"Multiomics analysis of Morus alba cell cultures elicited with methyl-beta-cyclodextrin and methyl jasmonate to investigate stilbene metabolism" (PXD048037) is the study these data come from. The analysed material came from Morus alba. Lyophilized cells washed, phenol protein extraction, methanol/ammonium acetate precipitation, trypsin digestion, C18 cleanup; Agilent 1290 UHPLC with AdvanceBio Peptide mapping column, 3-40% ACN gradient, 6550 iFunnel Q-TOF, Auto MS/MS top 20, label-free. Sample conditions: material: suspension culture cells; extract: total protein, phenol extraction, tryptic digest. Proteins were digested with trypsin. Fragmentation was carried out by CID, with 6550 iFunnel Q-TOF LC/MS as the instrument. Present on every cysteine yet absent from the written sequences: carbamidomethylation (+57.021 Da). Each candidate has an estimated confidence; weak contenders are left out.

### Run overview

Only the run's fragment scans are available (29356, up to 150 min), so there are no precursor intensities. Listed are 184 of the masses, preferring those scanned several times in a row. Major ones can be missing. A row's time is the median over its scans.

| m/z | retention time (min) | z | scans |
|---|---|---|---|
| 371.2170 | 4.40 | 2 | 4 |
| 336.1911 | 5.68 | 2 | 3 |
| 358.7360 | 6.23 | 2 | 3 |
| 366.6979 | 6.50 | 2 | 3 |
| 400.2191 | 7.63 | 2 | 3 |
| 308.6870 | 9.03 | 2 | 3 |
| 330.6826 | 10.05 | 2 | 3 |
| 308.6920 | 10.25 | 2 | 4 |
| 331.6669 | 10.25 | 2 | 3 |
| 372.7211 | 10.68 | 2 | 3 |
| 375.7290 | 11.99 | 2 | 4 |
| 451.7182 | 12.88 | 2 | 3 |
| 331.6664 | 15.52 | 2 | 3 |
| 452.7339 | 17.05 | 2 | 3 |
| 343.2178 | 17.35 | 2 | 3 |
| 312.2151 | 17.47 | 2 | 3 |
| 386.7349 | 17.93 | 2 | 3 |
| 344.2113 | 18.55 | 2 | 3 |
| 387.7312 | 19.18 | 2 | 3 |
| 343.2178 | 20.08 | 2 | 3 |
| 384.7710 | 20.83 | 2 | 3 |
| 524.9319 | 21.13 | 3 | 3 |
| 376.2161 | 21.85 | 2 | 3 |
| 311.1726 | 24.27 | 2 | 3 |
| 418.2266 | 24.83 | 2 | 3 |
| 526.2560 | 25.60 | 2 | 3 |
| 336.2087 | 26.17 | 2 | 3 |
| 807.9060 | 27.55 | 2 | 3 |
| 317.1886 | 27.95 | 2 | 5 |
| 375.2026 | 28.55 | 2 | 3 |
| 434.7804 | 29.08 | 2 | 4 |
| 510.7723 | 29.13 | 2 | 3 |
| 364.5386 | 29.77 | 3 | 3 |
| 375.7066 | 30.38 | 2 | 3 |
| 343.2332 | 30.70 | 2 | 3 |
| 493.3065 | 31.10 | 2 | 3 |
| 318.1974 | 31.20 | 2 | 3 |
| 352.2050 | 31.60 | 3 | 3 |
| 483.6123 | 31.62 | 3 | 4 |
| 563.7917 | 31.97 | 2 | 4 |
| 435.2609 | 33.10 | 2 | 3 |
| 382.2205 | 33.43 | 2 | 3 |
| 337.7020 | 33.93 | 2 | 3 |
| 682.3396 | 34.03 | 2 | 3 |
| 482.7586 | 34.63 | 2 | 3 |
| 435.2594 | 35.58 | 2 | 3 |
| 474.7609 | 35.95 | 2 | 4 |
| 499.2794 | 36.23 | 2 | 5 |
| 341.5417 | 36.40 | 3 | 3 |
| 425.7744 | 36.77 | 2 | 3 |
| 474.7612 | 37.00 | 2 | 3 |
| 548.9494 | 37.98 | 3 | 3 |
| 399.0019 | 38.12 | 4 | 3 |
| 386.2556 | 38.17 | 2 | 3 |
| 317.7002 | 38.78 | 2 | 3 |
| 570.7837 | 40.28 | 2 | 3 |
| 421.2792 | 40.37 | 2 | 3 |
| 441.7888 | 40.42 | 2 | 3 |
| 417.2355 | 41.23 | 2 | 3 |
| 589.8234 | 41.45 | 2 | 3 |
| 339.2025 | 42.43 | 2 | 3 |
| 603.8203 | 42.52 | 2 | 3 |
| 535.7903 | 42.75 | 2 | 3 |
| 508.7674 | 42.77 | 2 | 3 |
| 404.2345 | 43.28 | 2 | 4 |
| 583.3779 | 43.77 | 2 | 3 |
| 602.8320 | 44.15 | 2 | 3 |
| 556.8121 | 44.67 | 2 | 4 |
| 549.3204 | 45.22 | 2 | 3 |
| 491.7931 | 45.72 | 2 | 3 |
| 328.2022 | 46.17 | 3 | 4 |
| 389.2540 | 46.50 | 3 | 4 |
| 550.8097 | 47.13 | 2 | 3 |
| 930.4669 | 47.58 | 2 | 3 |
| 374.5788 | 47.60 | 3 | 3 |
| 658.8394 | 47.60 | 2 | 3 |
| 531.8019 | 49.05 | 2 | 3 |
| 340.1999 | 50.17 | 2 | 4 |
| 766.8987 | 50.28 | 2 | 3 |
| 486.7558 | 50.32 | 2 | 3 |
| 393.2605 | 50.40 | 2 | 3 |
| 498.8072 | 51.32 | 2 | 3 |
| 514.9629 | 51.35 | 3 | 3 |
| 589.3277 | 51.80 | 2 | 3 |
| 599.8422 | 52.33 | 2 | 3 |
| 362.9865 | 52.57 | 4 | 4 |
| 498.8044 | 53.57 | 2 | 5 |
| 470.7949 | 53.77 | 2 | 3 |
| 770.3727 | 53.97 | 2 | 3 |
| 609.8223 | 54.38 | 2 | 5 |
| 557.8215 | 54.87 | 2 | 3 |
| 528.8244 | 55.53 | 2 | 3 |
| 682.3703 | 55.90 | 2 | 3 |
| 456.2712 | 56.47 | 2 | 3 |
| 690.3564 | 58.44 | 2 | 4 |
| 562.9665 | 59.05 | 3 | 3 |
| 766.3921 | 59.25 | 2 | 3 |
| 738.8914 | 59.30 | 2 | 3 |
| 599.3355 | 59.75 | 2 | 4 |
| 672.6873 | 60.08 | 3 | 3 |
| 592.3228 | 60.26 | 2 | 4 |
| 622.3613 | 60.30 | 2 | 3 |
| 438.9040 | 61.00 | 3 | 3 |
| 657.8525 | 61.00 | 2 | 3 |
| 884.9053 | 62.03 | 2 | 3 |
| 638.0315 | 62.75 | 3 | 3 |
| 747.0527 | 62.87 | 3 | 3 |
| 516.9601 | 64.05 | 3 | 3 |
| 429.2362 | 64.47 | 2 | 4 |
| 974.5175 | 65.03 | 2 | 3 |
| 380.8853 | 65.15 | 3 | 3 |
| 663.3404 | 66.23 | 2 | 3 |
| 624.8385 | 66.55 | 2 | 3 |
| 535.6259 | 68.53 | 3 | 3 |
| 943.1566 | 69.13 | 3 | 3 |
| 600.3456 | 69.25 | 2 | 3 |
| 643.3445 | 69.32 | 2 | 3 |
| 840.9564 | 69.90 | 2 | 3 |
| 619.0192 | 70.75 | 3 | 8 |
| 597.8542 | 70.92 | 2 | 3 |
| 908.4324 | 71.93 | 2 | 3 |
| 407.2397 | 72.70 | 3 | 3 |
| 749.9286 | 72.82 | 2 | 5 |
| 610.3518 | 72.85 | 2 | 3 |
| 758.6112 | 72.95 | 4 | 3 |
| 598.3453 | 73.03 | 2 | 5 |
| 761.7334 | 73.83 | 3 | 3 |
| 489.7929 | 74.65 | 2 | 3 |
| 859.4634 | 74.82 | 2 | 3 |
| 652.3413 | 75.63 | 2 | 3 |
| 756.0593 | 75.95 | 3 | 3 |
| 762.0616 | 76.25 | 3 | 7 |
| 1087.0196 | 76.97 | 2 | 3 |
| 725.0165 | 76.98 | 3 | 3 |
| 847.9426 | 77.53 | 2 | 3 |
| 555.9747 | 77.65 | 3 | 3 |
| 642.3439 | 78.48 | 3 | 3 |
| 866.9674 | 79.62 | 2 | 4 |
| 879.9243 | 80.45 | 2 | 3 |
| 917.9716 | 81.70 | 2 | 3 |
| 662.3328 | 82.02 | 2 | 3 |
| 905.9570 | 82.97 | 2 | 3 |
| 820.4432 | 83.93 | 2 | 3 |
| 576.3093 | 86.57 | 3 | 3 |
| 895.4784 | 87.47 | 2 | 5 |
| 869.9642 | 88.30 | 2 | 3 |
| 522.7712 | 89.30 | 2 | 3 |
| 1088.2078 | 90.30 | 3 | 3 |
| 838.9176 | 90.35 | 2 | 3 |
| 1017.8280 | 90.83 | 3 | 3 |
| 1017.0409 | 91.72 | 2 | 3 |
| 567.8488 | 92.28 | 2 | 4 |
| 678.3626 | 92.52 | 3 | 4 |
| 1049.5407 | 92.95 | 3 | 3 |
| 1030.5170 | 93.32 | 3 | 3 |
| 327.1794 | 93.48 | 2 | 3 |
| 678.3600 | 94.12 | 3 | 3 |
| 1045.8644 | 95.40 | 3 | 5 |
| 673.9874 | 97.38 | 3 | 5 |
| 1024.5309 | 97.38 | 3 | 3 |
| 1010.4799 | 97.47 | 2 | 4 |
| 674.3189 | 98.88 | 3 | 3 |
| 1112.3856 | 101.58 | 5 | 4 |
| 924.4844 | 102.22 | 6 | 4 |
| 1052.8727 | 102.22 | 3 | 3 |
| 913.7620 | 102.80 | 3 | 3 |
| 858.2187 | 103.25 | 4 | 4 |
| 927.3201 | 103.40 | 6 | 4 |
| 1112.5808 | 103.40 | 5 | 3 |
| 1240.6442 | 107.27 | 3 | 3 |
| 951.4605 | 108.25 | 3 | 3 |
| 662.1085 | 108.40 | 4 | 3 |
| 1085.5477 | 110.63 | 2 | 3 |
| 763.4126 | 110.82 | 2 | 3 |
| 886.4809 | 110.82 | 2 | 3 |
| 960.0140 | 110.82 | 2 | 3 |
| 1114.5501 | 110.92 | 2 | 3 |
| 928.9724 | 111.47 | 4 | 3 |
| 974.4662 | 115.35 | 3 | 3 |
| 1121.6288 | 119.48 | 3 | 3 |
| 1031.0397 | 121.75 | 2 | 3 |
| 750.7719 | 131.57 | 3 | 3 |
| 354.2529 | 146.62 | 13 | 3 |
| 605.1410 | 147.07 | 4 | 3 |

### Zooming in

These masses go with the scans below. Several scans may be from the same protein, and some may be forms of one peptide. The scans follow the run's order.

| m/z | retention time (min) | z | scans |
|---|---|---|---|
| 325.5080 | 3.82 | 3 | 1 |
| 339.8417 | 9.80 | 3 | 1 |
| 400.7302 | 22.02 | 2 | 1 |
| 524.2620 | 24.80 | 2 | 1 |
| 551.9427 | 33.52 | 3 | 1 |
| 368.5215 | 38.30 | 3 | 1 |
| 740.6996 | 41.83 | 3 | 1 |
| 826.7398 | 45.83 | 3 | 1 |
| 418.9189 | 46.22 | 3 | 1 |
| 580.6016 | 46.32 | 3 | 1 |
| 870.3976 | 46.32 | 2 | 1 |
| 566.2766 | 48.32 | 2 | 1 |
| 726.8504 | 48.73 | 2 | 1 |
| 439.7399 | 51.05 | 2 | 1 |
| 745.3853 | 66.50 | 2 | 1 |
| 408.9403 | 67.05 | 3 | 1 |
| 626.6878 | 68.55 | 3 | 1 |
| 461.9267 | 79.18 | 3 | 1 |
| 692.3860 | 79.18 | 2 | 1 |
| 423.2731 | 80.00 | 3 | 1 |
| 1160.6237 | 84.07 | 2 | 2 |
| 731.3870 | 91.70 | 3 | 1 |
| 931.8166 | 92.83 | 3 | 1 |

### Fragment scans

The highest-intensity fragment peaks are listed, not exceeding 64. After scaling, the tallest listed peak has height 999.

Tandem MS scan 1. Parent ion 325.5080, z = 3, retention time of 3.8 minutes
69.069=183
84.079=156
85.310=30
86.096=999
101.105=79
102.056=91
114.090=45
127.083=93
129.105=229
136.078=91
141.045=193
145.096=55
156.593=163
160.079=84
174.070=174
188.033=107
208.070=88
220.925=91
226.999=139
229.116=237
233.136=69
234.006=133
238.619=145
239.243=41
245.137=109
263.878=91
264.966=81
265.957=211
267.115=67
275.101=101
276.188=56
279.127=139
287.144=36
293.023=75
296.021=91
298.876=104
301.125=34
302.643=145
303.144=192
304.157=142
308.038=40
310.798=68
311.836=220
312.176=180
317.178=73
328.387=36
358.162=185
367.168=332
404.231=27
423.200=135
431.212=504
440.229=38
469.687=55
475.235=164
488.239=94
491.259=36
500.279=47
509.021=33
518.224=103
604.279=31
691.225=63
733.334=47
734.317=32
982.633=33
Identified fragments: 84.079 -> immonium K-NH3, 86.096 -> immonium L/I, 102.056 -> immonium E, 136.078 -> immonium Y, 156.593 -> y2^2, 302.643 -> y4^2, 312.176 -> y2, 358.162 -> y5-H2O^2, 367.168 -> y5^2, 431.212 -> y6^2, 475.235 -> y3, 500.279 -> b4, 604.279 -> y4, 733.334 -> y5
Interpretation: IKEEYHR
Estimated probability: 98%
Other contenders: n/a
Source protein: Annexin (L484_022108, W9QYY2, Morus notabilis)

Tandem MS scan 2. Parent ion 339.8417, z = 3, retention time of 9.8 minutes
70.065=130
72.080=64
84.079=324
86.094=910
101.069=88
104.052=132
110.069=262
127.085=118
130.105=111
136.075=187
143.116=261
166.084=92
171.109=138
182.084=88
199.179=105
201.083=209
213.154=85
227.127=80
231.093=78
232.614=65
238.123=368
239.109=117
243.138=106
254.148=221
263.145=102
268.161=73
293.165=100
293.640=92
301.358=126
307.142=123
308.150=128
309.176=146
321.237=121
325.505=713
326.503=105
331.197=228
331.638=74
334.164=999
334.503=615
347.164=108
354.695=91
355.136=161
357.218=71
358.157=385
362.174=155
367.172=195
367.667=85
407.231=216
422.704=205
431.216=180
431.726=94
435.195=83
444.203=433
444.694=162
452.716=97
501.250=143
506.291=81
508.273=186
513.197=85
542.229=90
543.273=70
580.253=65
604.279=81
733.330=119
Identified fragments: 86.094 -> immonium L/I, 110.069 -> immonium H, 136.075 -> immonium Y, 238.123 -> y3^2, 268.161 -> b2-NH3, 293.640 -> y4-H2O^2, 334.164 -> prec-NH3^3, 358.157 -> y5-H2O^2, 367.172 -> y5^2, 444.203 -> y6-NH3^2, 452.716 -> y6^2, 543.273 -> b4, 604.279 -> y4, 733.330 -> y5
Interpretation: IK[Carbamyl]EEYHR
Estimated probability: 40%
Other contenders: [Carbamyl]-IKEEYHR - 35%; other - 25%
Too few site-determining ions to place the modification firmly.
Source protein: Annexin (L484_022108, W9QYY2, Morus notabilis), if the peptide is right

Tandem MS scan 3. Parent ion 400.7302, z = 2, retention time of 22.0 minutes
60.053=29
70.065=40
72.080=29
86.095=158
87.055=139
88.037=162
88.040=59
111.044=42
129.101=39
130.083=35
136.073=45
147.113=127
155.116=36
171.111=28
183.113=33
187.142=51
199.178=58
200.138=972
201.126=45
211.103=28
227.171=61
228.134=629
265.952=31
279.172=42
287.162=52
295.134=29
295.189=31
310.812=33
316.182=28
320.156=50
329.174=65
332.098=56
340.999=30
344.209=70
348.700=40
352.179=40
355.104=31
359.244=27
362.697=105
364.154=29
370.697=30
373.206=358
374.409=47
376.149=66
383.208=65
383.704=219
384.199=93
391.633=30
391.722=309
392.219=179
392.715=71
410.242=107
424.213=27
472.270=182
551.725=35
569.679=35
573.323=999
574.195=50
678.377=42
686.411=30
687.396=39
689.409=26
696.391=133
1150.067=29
Identified fragments: 70.065 -> immonium P, 72.080 -> immonium V, 86.095 -> immonium L/I, 87.055 -> a1, 129.101 -> y1-H2O, 147.113 -> y1, 200.138 -> a2, 228.134 -> b2, 287.162 -> y5^2, 373.206 -> y3, 391.722 -> prec-H2O^2, 392.219 -> prec-NH3^2, 410.242 -> b4-H2O, 472.270 -> y4, 573.323 -> y5, 686.411 -> y6
Interpretation: NLTVPEK
Estimated probability: 95%
Other contenders: n/a
Source protein: Annexin (L484_022108, W9QYY2, Morus notabilis)

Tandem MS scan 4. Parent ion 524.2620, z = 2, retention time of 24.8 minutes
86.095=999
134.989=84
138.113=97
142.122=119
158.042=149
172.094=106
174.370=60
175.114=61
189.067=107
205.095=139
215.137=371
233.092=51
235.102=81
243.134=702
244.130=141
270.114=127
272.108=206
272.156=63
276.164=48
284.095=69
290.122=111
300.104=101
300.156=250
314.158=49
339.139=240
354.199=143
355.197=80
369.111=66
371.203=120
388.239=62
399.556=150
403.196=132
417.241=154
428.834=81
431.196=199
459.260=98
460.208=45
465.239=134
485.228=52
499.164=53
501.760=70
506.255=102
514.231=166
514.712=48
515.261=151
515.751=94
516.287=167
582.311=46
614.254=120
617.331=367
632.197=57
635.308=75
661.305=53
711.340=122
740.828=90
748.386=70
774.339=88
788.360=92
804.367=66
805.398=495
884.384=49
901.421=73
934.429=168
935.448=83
Identified fragments: 86.095 -> immonium L/I, 189.067 -> int(GM), 215.137 -> a2, 243.134 -> b2, 272.156 -> a3, 300.156 -> b3, 371.203 -> y3-NH3, 403.196 -> y8^2, 431.196 -> b4, 459.260 -> y4, 514.231 -> b5-H2O, 515.261 -> prec-H2O^2, 515.751 -> prec-NH3^2, 516.287 -> y5, 617.331 -> y6, 748.386 -> y7, 774.339 -> b8, 788.360 -> y8-NH3, 805.398 -> y8, 934.429 -> y9
Interpretation: IEGMTGANVR
Estimated probability: 90%
Other contenders: n/a
Source protein: Transcription factor Pur-alpha 1 (L484_016433, W9R7X0, Morus notabilis)

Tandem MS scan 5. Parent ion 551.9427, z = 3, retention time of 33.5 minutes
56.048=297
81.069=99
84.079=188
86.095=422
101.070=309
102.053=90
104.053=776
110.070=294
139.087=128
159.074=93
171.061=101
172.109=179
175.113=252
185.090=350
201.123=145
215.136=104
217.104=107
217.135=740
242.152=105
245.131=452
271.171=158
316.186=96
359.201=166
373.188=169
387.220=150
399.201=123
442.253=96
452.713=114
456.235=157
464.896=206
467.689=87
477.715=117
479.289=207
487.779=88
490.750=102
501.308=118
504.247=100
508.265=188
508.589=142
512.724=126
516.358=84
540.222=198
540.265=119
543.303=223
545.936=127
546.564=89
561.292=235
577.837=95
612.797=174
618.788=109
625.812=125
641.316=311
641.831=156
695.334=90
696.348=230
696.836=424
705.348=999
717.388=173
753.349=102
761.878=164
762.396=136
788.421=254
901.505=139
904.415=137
Identified fragments: none made
Interpretation: not identified

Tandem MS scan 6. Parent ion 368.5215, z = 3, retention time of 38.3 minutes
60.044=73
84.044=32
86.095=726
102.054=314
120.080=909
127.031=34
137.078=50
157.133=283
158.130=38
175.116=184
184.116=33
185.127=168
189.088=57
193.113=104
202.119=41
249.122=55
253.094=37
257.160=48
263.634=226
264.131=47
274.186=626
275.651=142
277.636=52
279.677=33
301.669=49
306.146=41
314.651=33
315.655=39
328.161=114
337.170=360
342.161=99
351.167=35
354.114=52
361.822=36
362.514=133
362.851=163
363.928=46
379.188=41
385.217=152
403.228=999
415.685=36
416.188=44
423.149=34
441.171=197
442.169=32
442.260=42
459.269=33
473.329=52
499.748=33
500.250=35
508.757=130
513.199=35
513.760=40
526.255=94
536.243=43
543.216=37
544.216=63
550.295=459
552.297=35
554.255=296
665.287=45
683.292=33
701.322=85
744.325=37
Identified fragments: 60.044 -> a1, 84.044 -> immonium E-H2O, 86.095 -> immonium L/I, 102.054 -> immonium E, 120.080 -> immonium F, 175.116 -> y1, 189.088 -> b2, 193.113 -> y3-H2O^2, 202.119 -> y3^2, 253.094 -> int(HD), 257.160 -> y2-NH3, 274.186 -> y2, 275.651 -> y4^2, 342.161 -> b6-H2O^2, 351.167 -> b6^2, 362.514 -> prec-H2O^3, 362.851 -> prec-H2O^3 iso1, 385.217 -> y3-H2O, 403.228 -> y3, 415.685 -> b7^2, 441.171 -> b4, 499.748 -> y8-H2O^2, 500.250 -> y8-NH3^2, 508.757 -> y8^2, 536.243 -> b5-H2O, 550.295 -> y4, 554.255 -> b5, 701.322 -> b6
Interpretation: STHDLFEVR
Estimated probability: 99%
Other contenders: n/a
Source protein: Annexin (L484_022108, W9QYY2, Morus notabilis)

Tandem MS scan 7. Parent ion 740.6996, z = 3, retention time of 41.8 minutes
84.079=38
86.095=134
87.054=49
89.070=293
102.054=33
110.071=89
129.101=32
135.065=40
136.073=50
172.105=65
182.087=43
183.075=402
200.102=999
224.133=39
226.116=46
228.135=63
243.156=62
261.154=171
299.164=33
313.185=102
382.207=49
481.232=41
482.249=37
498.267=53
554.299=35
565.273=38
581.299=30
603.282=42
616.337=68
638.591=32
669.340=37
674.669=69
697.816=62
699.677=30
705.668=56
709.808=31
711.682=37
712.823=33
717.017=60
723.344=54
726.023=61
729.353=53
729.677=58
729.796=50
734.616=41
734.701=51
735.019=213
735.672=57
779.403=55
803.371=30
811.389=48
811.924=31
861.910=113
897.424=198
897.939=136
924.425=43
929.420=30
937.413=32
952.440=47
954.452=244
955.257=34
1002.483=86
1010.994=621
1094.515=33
Identified fragments: 84.079 -> immonium K-NH3, 86.095 -> immonium L/I, 87.054 -> immonium N, 110.071 -> immonium H, 129.101 -> y1-H2O, 136.073 -> immonium Y, 172.105 -> a2, 183.075 -> b2-NH3, 200.102 -> b2, 228.135 -> int(LN), 261.154 -> y2, 313.185 -> b3, 481.232 -> b5-NH3, 482.249 -> b9^2, 498.267 -> b5, 581.299 -> b6-H2O, 616.337 -> y6, 697.816 -> y12^2, 712.823 -> b13-NH3^2, 717.017 -> y19^3, 734.701 -> prec-H2O^3, 735.019 -> prec-NH3^3, 779.403 -> y7, 811.389 -> y14^2, 861.910 -> y15^2, 897.424 -> y16^2, 954.452 -> y17^2, 1002.483 -> y18-NH3^2, 1010.994 -> y18^2, 1094.515 -> y10
Interpretation: AQLNATLNHYNNSYGNAINK
Estimated probability: 99%
Other contenders: n/a
Source protein: Annexin (L484_022108, W9QYY2, Morus notabilis)

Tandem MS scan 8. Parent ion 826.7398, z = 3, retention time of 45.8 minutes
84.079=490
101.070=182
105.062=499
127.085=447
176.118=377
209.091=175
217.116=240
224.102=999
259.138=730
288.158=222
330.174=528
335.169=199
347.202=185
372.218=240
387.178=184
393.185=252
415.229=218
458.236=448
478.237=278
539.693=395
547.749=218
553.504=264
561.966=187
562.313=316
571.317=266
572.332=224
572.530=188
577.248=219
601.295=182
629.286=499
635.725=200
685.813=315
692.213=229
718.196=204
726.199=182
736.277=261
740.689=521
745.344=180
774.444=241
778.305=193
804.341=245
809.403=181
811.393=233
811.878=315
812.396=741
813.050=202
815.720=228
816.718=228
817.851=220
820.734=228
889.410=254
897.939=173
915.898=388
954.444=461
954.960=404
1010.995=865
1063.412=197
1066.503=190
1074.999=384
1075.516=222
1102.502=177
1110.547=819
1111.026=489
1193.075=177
Identified fragments: none made
Interpretation: unknown

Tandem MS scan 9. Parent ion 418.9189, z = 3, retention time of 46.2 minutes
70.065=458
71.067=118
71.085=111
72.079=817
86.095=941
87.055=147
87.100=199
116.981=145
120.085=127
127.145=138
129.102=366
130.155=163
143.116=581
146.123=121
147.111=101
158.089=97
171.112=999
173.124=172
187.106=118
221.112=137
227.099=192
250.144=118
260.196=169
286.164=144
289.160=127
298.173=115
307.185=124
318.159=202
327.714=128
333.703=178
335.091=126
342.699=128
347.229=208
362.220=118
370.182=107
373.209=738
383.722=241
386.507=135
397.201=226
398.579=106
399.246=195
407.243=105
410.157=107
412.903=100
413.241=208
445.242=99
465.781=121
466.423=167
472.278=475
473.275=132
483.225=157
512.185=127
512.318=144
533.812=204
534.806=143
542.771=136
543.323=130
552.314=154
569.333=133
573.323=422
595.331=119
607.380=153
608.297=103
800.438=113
Relative to scan 3, the neutral mass is about 454.29 Da heavier. Recurring here: that scan's y1, y3, y4 and y5.
Identified fragments: 70.065 -> immonium P, 72.079 -> immonium V, 86.095 -> immonium L/I, 87.055 -> immonium N, 87.100 -> immonium L/I iso1, 129.102 -> y1-H2O, 143.116 -> a2, 147.111 -> y1, 171.112 -> b2, 187.106 -> y3^2, 227.099 -> int(PE), 298.173 -> int(TVP), 373.209 -> y3, 383.722 -> b7-NH3^2, 412.903 -> prec-H2O^3, 413.241 -> prec-NH3^3, 472.278 -> y4, 512.318 -> int(IK[Carbamyl]NL), 533.812 -> y9-H2O^2, 552.314 -> b5-NH3, 569.333 -> b5, 573.323 -> y5, 800.438 -> y7
Interpretation: AVIK[Carbamyl]NLTVPEK
Estimated probability: 90%
Other contenders: n/a
Source protein: Annexin (L484_022108, W9QYY2, Morus notabilis)

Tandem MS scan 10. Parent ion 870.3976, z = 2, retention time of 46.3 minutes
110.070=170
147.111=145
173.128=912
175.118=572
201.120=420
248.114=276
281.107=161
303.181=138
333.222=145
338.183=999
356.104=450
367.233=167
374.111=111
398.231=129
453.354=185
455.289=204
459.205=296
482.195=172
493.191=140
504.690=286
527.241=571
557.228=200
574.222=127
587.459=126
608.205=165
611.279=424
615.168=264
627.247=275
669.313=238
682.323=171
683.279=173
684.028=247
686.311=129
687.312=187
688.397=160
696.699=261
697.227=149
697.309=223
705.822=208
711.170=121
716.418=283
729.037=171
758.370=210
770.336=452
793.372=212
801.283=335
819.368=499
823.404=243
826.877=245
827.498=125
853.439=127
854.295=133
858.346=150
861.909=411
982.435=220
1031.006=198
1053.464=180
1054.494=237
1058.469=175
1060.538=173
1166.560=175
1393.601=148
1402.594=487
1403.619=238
Identified fragments: 110.070 -> immonium H, 173.128 -> a2, 175.118 -> y1, 201.120 -> b2, 338.183 -> y2, 459.205 -> b4, 527.241 -> y9^2, 611.279 -> y5, 669.313 -> b6-H2O, 682.323 -> y6, 687.312 -> b6, 697.309 -> y12-NH3^2, 705.822 -> y12^2, 758.370 -> b7, 770.336 -> y13^2, 819.368 -> y7, 826.877 -> y14^2, 982.435 -> y8, 1053.464 -> y9, 1058.469 -> b9, 1166.560 -> y10, 1393.601 -> y12-NH3, 1402.594 -> b13
Interpretation: SIEEDIAYHATGDYR
Estimated probability: 99%
Other contenders: n/a
Source protein: Annexin (L484_022108, W9QYY2, Morus notabilis)

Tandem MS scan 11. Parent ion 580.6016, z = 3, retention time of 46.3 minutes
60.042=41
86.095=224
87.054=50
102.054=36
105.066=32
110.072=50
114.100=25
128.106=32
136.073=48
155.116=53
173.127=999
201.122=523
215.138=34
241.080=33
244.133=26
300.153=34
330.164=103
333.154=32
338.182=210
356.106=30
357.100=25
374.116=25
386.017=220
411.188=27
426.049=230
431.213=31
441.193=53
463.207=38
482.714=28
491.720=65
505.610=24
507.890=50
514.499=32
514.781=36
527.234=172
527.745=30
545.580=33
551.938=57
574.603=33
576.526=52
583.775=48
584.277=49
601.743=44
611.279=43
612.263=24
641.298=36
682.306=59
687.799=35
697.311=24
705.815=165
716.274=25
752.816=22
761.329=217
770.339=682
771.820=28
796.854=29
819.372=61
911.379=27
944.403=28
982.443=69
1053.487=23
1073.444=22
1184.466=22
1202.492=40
The same neutral mass as scan 10, at another charge and at about the same time. The peaks in common include scan 10's y2, y5, y7, y8, y9, y9^2, y12^2 and y13^2.
Identified fragments: 86.095 -> immonium L/I, 102.054 -> immonium E, 110.072 -> immonium H, 136.073 -> immonium Y, 173.127 -> a2, 201.122 -> b2, 300.153 -> int(DIA), 330.164 -> b3, 333.154 -> y6-NH3^2, 338.182 -> y2, 356.106 -> int(EED-H2O), 374.116 -> int(EED), 441.193 -> b4-H2O, 482.714 -> y8-H2O^2, 491.720 -> y8^2, 527.234 -> y9^2, 574.603 -> prec-H2O^3, 583.775 -> y10^2, 584.277 -> y10^2 iso1, 611.279 -> y5, 641.298 -> y11^2, 682.306 -> y6, 697.311 -> y12-NH3^2, 705.815 -> y12^2, 761.329 -> y13-H2O^2, 770.339 -> y13^2, 819.372 -> y7, 982.443 -> y8, 1053.487 -> y9
Interpretation: SIEEDIAYHATGDYR
Estimated probability: 99%
Other contenders: n/a
Source protein: Annexin (L484_022108, W9QYY2, Morus notabilis)

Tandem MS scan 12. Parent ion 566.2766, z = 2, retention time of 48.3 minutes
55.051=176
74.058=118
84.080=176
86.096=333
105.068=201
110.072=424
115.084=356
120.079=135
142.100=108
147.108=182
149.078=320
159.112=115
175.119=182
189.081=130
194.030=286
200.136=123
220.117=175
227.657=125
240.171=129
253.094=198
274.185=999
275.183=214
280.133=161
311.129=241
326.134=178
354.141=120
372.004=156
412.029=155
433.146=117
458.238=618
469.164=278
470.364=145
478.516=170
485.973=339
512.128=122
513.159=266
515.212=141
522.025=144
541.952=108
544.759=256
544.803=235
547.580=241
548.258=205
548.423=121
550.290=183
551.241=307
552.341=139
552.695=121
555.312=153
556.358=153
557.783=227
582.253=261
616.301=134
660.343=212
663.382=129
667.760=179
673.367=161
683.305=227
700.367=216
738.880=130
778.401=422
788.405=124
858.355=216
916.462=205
Relative to scan 6, the neutral mass is about 28.00 Da heavier. Recurring here: scan 6's y1, y2 and y4. Shifted by that mass: that scan's b4 to 469.164, b5 to 582.253.
Identified fragments: 86.096 -> immonium L/I, 110.072 -> immonium H, 120.079 -> immonium F, 175.119 -> y1, 274.185 -> y2, 354.141 -> b3, 458.238 -> y7^2, 469.164 -> b4, 550.290 -> y4, 582.253 -> b5, 663.382 -> y5, 778.401 -> y6, 858.355 -> b7
Interpretation: [Formyl]-STHDLFEVR
Estimated probability: 60%
Other contenders: S[Formyl]THDLFEVR - 20%; ST[Formyl]HDLFEVR - 10%
Too few site-determining ions to place the modification firmly.
Source protein: Annexin (L484_022108, W9QYY2, Morus notabilis)

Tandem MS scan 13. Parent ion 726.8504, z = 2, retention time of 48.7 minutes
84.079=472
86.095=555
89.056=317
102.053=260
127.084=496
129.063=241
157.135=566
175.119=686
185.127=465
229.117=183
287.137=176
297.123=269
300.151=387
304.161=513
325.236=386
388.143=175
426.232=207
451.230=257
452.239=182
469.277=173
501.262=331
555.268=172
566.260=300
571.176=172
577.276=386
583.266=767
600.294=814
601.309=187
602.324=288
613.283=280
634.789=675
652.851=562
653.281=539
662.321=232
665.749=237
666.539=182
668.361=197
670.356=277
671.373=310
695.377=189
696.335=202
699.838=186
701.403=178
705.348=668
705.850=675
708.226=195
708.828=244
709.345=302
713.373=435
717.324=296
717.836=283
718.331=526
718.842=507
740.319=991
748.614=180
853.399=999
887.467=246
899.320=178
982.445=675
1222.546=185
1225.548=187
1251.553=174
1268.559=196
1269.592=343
Identified fragments: 86.095 -> immonium L/I, 157.135 -> a2, 175.119 -> y1, 185.127 -> b2, 229.117 -> int(LD), 287.137 -> y2-NH3, 300.151 -> b3, 304.161 -> y2, 451.230 -> y3, 501.262 -> int(K[Carbamyl]ELS), 566.260 -> y4, 577.276 -> y9^2, 583.266 -> b5-NH3, 600.294 -> b5, 634.789 -> y10^2, 653.281 -> y5, 695.377 -> b6-H2O, 713.373 -> b6, 717.836 -> prec-H2O^2, 718.331 -> prec-NH3^2, 740.319 -> y6, 853.399 -> y7, 982.445 -> y8, 1251.553 -> y10-NH3, 1268.559 -> y10
Interpretation: ALDK[Carbamyl]ELSSDFER
Estimated probability: 90%
Other contenders: n/a
Source protein: Annexin (L484_022108, W9QYY2, Morus notabilis)

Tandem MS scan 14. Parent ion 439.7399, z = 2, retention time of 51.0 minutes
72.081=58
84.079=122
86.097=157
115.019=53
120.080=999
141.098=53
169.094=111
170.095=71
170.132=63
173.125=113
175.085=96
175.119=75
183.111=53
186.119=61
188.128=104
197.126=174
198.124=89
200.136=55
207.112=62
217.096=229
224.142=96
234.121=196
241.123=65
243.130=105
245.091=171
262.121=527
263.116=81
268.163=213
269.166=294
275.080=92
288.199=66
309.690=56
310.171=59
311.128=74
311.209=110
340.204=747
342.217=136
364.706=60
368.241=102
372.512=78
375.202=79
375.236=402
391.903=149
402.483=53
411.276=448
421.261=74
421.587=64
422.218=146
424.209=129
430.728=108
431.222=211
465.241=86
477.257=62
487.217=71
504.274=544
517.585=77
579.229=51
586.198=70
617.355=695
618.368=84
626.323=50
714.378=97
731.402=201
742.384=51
Identified fragments: 86.097 -> immonium L/I, 120.080 -> immonium F, 175.119 -> y1, 234.121 -> a2, 245.091 -> b2-NH3, 262.121 -> b2, 288.199 -> y2, 375.202 -> b3, 375.236 -> y3, 430.728 -> prec-H2O^2, 431.222 -> prec-NH3^2, 487.217 -> b4-NH3, 504.274 -> y4, 617.355 -> y5, 714.378 -> y6-NH3, 731.402 -> y6
Interpretation: FNLESLR
Estimated probability: 99%
Other contenders: n/a
Source protein: DNA-damage-repair/toleration protein (L484_012628, W9SHL7, Morus notabilis)

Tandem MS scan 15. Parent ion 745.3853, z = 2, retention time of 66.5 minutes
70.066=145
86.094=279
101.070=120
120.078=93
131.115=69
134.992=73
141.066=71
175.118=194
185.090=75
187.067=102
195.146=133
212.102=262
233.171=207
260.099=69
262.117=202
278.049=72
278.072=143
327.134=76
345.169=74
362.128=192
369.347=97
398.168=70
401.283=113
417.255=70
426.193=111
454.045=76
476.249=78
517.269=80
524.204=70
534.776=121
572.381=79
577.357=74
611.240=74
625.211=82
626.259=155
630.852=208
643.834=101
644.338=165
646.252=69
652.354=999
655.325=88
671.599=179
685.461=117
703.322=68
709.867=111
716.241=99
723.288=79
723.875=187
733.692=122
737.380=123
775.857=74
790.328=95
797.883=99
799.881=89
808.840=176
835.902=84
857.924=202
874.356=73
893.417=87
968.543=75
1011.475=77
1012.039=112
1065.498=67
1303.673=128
Identified fragments: 70.066 -> immonium P, 86.094 -> immonium L/I, 175.118 -> y1, 398.168 -> b4, 401.283 -> y3, 572.381 -> y4, 625.211 -> b6-NH3, 643.834 -> y10-NH3^2, 652.354 -> y10^2, 685.461 -> y5, 709.867 -> y11^2
Interpretation: ADPNDEYLK[Carbamyl]LLR
Estimated probability: 90%
Other contenders: n/a
Source protein: Annexin (L484_022108, W9QYY2, Morus notabilis)

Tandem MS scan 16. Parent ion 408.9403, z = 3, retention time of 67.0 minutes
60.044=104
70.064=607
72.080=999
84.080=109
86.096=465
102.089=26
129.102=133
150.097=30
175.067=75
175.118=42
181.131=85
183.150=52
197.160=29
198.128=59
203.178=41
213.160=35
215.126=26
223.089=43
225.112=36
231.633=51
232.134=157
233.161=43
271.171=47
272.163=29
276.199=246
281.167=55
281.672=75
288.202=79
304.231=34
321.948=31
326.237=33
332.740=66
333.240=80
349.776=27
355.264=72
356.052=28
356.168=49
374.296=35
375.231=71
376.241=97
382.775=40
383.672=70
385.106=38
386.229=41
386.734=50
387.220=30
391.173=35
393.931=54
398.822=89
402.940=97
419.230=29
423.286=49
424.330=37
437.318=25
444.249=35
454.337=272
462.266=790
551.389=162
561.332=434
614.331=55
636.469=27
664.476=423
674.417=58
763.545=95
Identified fragments: 60.044 -> immonium S, 70.064 -> immonium P, 72.080 -> immonium V, 84.080 -> immonium K-NH3, 86.096 -> immonium L/I, 175.118 -> y1, 213.160 -> int(LV), 231.633 -> y4^2, 272.163 -> y5-H2O^2, 276.199 -> b5^2, 281.167 -> y5^2, 288.202 -> y2, 332.740 -> b6^2, 355.264 -> b3, 375.231 -> y3, 387.220 -> int(LVSS), 402.940 -> prec-H2O^3, 437.318 -> b4-NH3, 444.249 -> y4-H2O, 454.337 -> b4, 462.266 -> y4, 551.389 -> b5, 561.332 -> y5, 664.476 -> b6, 674.417 -> y6, 763.545 -> b7
Interpretation: KLLVPLVSSLR
Estimated probability: 99%
Other contenders: n/a
Source protein: Annexin (L484_022108, W9QYY2, Morus notabilis)

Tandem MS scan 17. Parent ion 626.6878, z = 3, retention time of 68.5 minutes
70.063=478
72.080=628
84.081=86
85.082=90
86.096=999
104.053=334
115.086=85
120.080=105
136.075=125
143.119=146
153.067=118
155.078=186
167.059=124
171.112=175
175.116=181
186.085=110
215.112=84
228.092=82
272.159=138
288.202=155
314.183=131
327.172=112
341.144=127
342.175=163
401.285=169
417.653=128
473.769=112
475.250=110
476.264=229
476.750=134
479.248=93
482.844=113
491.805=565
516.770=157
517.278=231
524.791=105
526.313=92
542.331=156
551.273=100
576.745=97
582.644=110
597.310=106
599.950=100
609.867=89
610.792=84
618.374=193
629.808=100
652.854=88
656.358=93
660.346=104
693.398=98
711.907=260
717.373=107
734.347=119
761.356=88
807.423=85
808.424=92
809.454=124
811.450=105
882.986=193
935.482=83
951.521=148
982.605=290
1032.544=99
Identified fragments: 70.063 -> immonium P, 72.080 -> immonium V, 84.081 -> immonium K-NH3, 86.096 -> immonium L/I, 143.119 -> a2, 171.112 -> b2, 272.159 -> int(LTG), 314.183 -> a4, 342.175 -> b4, 476.264 -> y8^2, 517.278 -> y9-NH3^2, 711.907 -> y13^2, 809.454 -> b9-H2O, 951.521 -> y8
Interpretation: LGGNLLTGTVPSEIQHLK via the M+1 peak
Estimated probability: 25%
Other contenders: LKDICLSFALCRLLR - 10%; other - 65%
Different peptides fit this precursor.
Source protein: DNA-damage-repair/toleration protein (L484_012628, W9SHL7, Morus notabilis), if the peptide is right

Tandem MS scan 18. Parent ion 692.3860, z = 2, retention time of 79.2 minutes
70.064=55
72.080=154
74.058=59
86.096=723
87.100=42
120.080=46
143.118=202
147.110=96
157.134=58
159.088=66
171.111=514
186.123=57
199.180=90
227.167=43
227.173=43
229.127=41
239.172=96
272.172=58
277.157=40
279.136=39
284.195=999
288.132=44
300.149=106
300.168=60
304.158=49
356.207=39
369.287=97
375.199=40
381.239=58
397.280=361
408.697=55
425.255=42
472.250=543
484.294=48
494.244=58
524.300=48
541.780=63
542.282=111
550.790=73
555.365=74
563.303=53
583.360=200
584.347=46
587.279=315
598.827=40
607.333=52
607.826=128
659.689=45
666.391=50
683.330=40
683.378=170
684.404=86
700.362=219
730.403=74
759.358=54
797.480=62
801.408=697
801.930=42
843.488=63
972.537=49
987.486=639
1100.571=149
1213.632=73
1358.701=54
Identified fragments: 70.064 -> immonium P, 72.080 -> immonium V, 86.096 -> immonium L/I, 87.100 -> immonium L/I iso1, 143.118 -> a2, 171.111 -> b2, 199.180 -> int(LL-CO), 227.173 -> int(LL), 272.172 -> int(LW-CO), 284.195 -> b3, 288.132 -> int(WT), 300.168 -> int(LW), 304.158 -> y2, 369.287 -> a4, 375.199 -> y3, 397.280 -> b4, 472.250 -> y4, 494.244 -> y8^2, 541.780 -> y9-H2O^2, 542.282 -> y9-NH3^2, 550.790 -> y9^2, 555.365 -> a5, 583.360 -> b5, 587.279 -> y5, 598.827 -> y10-NH3^2, 607.333 -> y10^2, 666.391 -> b6-H2O, 683.330 -> y6-NH3, 683.378 -> prec-H2O^2, 684.404 -> b6, 700.362 -> y6, 797.480 -> b7, 801.408 -> y7, 987.486 -> y8, 1100.571 -> y9
Interpretation: AVLLWTLDPAER
Estimated probability: 99%
Other contenders: n/a
Source protein: Annexin (L484_022108, W9QYY2, Morus notabilis)

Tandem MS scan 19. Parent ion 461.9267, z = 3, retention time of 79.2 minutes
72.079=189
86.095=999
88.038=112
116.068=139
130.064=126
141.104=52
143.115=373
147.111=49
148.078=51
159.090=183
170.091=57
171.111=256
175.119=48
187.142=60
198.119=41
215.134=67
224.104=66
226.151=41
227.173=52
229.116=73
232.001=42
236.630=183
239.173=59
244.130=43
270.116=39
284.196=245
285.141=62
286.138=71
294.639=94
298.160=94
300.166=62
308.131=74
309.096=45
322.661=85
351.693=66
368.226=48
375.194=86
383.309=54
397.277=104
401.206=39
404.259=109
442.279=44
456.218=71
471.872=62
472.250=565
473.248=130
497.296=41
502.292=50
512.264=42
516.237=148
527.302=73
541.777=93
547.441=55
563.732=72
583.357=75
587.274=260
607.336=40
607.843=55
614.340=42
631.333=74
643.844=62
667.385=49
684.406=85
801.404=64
The same neutral mass as scan 18, at another charge and at about the same time. Shared peaks include that scan's b4, b5, b6, y3, y4, y5, y7 and y10^2.
Identified fragments: 72.079 -> immonium V, 86.095 -> immonium L/I, 88.038 -> immonium D, 143.115 -> a2, 159.090 -> immonium W, 171.111 -> b2, 175.119 -> y1, 227.173 -> int(LL), 229.116 -> int(LD), 236.630 -> y4^2, 284.196 -> b3, 285.141 -> y5-H2O^2, 300.166 -> int(LW), 375.194 -> y3, 397.277 -> b4, 401.206 -> y7^2, 472.250 -> y4, 541.777 -> y9-H2O^2, 583.357 -> b5, 587.274 -> y5, 607.336 -> y10^2, 607.843 -> y10^2 iso1, 684.406 -> b6, 801.404 -> y7
Interpretation: AVLLWTLDPAER
Estimated probability: 99%
Other contenders: n/a
Source protein: Annexin (L484_022108, W9QYY2, Morus notabilis)

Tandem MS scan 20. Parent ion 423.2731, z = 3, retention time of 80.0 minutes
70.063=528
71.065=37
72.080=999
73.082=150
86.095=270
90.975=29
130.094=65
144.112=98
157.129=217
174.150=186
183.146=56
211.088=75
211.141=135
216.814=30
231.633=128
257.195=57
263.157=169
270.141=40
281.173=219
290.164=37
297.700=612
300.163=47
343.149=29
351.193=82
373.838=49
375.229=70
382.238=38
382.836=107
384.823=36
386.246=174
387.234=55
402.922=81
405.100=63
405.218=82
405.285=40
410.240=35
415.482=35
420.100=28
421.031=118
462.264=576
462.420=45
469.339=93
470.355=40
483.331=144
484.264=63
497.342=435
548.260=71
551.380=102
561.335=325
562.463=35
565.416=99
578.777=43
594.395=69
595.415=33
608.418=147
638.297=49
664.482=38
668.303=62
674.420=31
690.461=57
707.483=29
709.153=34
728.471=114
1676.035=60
Compared with scan 16, this peptide measures about 43.00 Da heavier. Shared peaks include scan 16's y3, y4, y5, y5^2 and y6. Shifted by that mass, divided by the ion's charge: scan 16's b4 to 497.342, b5 to 594.395, b5^2 to 297.700, b6 to 707.483.
Identified fragments: 70.063 -> immonium P, 71.065 -> immonium P iso1, 72.080 -> immonium V, 73.082 -> immonium V iso1, 86.095 -> immonium L/I, 144.112 -> a1, 257.195 -> a2, 281.173 -> y5^2, 297.700 -> b5^2, 375.229 -> y3, 386.246 -> y7^2, 462.264 -> y4, 497.342 -> b4, 561.335 -> y5, 594.395 -> b5, 674.420 -> y6, 690.461 -> b6-NH3, 707.483 -> b6
Interpretation: K[Carbamyl]LLVPLVSSLR
Estimated probability: 75%
Other contenders: [Carbamyl]-KLLVPLVSSLR - 5%; other - 20%
Too few site-determining ions to place the modification firmly.
Source protein: Annexin (L484_022108, W9QYY2, Morus notabilis), if the peptide is right

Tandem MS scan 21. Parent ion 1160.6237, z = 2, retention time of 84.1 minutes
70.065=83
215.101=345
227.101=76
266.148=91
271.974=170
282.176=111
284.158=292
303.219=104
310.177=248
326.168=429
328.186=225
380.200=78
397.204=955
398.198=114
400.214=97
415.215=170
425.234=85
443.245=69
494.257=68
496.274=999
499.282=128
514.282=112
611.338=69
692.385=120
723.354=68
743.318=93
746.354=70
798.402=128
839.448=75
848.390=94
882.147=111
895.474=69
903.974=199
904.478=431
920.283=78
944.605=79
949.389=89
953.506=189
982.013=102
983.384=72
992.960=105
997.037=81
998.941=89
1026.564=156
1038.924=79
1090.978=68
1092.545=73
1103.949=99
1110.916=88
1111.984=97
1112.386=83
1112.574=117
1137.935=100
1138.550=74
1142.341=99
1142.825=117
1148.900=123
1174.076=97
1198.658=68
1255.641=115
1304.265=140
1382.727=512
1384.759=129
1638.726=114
Identified fragments: 70.065 -> immonium P, 215.101 -> b2, 227.101 -> int(PE), 266.148 -> int(SVP-H2O), 284.158 -> int(SVP), 303.219 -> y2, 310.177 -> b3-H2O, 326.168 -> int(VPE), 328.186 -> b3, 397.204 -> b4-H2O, 415.215 -> b4, 496.274 -> b5-H2O, 514.282 -> b5, 611.338 -> b6, 839.448 -> b8, 895.474 -> y16-NH3^2, 903.974 -> y16^2, 953.506 -> y17^2, 997.037 -> y18^2, 1198.658 -> y10, 1382.727 -> y12
Interpretation: [Acetyl]-ATLSVPEVVPSPLEDAEQLRK
Estimated probability: 90%
Other contenders: n/a
Source protein: Annexin (L484_022108, W9QYY2, Morus notabilis)

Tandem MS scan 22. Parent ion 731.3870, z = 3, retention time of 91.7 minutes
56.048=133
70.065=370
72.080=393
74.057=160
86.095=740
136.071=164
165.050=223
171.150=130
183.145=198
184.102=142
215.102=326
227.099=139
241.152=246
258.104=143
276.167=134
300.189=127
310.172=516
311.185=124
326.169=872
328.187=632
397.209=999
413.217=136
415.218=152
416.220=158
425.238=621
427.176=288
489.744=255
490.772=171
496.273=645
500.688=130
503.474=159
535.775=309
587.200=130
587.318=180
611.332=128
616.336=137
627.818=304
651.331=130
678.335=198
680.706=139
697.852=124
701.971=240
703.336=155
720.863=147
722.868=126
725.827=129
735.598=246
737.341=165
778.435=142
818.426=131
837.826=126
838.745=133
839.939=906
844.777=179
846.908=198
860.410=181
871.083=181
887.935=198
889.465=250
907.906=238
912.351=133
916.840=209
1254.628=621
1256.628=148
Relative to scan 21, this peptide measures about 128.09 Da lighter. The peaks in common include scan 21's b2, b3, b4 and b6. Moved by the same mass, divided by the ion's charge: scan 21's y12 to 1254.628 (y11 here), y16^2 to 839.939 (y15^2 here), y17^2 to 889.465 (y16^2 here).
Identified fragments: 70.065 -> immonium P, 72.080 -> immonium V, 86.095 -> immonium L/I, 215.102 -> b2, 300.189 -> a3, 310.172 -> b3-H2O, 326.169 -> int(VPE), 328.187 -> b3, 397.209 -> b4-H2O, 415.218 -> b4, 425.238 -> int(VPEV), 496.273 -> b5-H2O, 535.775 -> y9^2, 611.332 -> b6, 616.336 -> y5, 627.818 -> y11^2, 839.939 -> y15^2, 860.410 -> y7, 889.465 -> y16^2, 1254.628 -> y11
Interpretation: [Acetyl]-ATLSVPEVVPSPLEDAEQLR
Estimated probability: 90%
Other contenders: n/a
Source protein: Annexin (L484_022108, W9QYY2, Morus notabilis)

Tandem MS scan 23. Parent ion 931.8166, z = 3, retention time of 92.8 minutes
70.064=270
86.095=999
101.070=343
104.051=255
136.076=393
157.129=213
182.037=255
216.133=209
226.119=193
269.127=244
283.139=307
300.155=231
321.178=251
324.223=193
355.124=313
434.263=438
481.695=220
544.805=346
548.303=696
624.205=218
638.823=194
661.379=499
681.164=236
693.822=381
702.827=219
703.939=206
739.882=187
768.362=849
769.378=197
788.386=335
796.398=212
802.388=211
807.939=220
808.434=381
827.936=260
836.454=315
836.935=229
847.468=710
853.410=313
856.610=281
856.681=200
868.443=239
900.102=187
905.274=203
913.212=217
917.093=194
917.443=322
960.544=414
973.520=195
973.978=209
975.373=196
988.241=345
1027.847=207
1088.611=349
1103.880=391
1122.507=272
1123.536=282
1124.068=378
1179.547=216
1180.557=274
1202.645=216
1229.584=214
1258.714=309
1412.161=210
Identified fragments: 70.064 -> immonium P, 86.095 -> immonium L/I, 101.070 -> immonium Q, 104.051 -> immonium M, 216.133 -> y2-H2O, 226.119 -> int(PAG), 283.139 -> int(GPQ), 321.178 -> y3, 434.263 -> y4, 544.805 -> y9^2, 548.303 -> y5, 661.379 -> y6, 768.362 -> b15^2, 847.468 -> y7, 853.410 -> b17^2, 917.443 -> b18^2, 960.544 -> y8, 973.978 -> b19^2, 1088.611 -> y9, 1258.714 -> y11
Interpretation: GIIHSE[Methyl]M[Oxidation]PAGEGPQTGLQLWINLSSK
Estimated probability: 15%
Other contenders: GIIHSEM[Oxidation]PAGE[Methyl]GPQTGLQLWINLSSK - 15%; other - 70%
Too few site-determining ions to place the modification firmly.
Source protein: Pirin-like protein (L484_021745, W9RWF5, Morus notabilis), if the peptide is right

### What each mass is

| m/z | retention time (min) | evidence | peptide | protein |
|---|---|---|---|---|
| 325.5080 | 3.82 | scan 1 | IKEEYHR | Annexin (W9QYY2) |
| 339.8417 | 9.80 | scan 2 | IK[Carbamyl]EEYHR (only a guess) | Annexin (W9QYY2), if the peptide is right |
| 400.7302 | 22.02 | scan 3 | NLTVPEK | Annexin (W9QYY2) |
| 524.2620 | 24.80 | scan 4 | IEGMTGANVR | Transcription factor Pur-alpha 1 (W9R7X0) |
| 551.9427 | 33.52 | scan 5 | not assigned | - |
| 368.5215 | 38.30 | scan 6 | STHDLFEVR | Annexin (W9QYY2) |
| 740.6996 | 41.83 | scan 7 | AQLNATLNHYNNSYGNAINK | Annexin (W9QYY2) |
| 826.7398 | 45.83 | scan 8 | not assigned | - |
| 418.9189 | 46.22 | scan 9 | AVIK[Carbamyl]NLTVPEK | Annexin (W9QYY2) |
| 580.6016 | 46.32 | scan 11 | SIEEDIAYHATGDYR | Annexin (W9QYY2) |
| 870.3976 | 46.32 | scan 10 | SIEEDIAYHATGDYR | Annexin (W9QYY2) |
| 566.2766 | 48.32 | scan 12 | [Formyl]-STHDLFEVR (site uncertain) | Annexin (W9QYY2) |
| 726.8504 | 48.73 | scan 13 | ALDK[Carbamyl]ELSSDFER | Annexin (W9QYY2) |
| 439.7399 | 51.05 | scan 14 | FNLESLR | DNA-damage-repair/toleration protein (W9SHL7) |
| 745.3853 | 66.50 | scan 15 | ADPNDEYLK[Carbamyl]LLR | Annexin (W9QYY2) |
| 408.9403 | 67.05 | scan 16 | KLLVPLVSSLR | Annexin (W9QYY2) |
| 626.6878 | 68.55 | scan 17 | LGGNLLTGTVPSEIQHLK via the M+1 peak (only a guess) | DNA-damage-repair/toleration protein (W9SHL7), if the peptide is right |
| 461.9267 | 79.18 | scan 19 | AVLLWTLDPAER | Annexin (W9QYY2) |
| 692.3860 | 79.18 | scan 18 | AVLLWTLDPAER | Annexin (W9QYY2) |
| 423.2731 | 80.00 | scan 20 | K[Carbamyl]LLVPLVSSLR (uncertain) | Annexin (W9QYY2), if the peptide is right |
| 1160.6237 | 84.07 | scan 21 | [Acetyl]-ATLSVPEVVPSPLEDAEQLRK | Annexin (W9QYY2) |
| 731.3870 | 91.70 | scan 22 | [Acetyl]-ATLSVPEVVPSPLEDAEQLR | Annexin (W9QYY2) |
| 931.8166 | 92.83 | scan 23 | GIIHSE[Methyl]M[Oxidation]PAGEGPQTGLQLWINLSSK (only a guess) | Pirin-like protein (W9RWF5), if the peptide is right |

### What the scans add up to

- Scans 1, 3, 6, 7, 9, 10, 11, 12, 13, 15, 16, 18, 19, 21 and 22: 12 peptides of Annexin (L484_022108, W9QYY2, Morus notabilis). These scans cover residues 2-22, 64-87, 114-122, 132-157, 199-218, 222-244 and 279-285 of its 316 residues. Scans 2 and 20 may belong here too.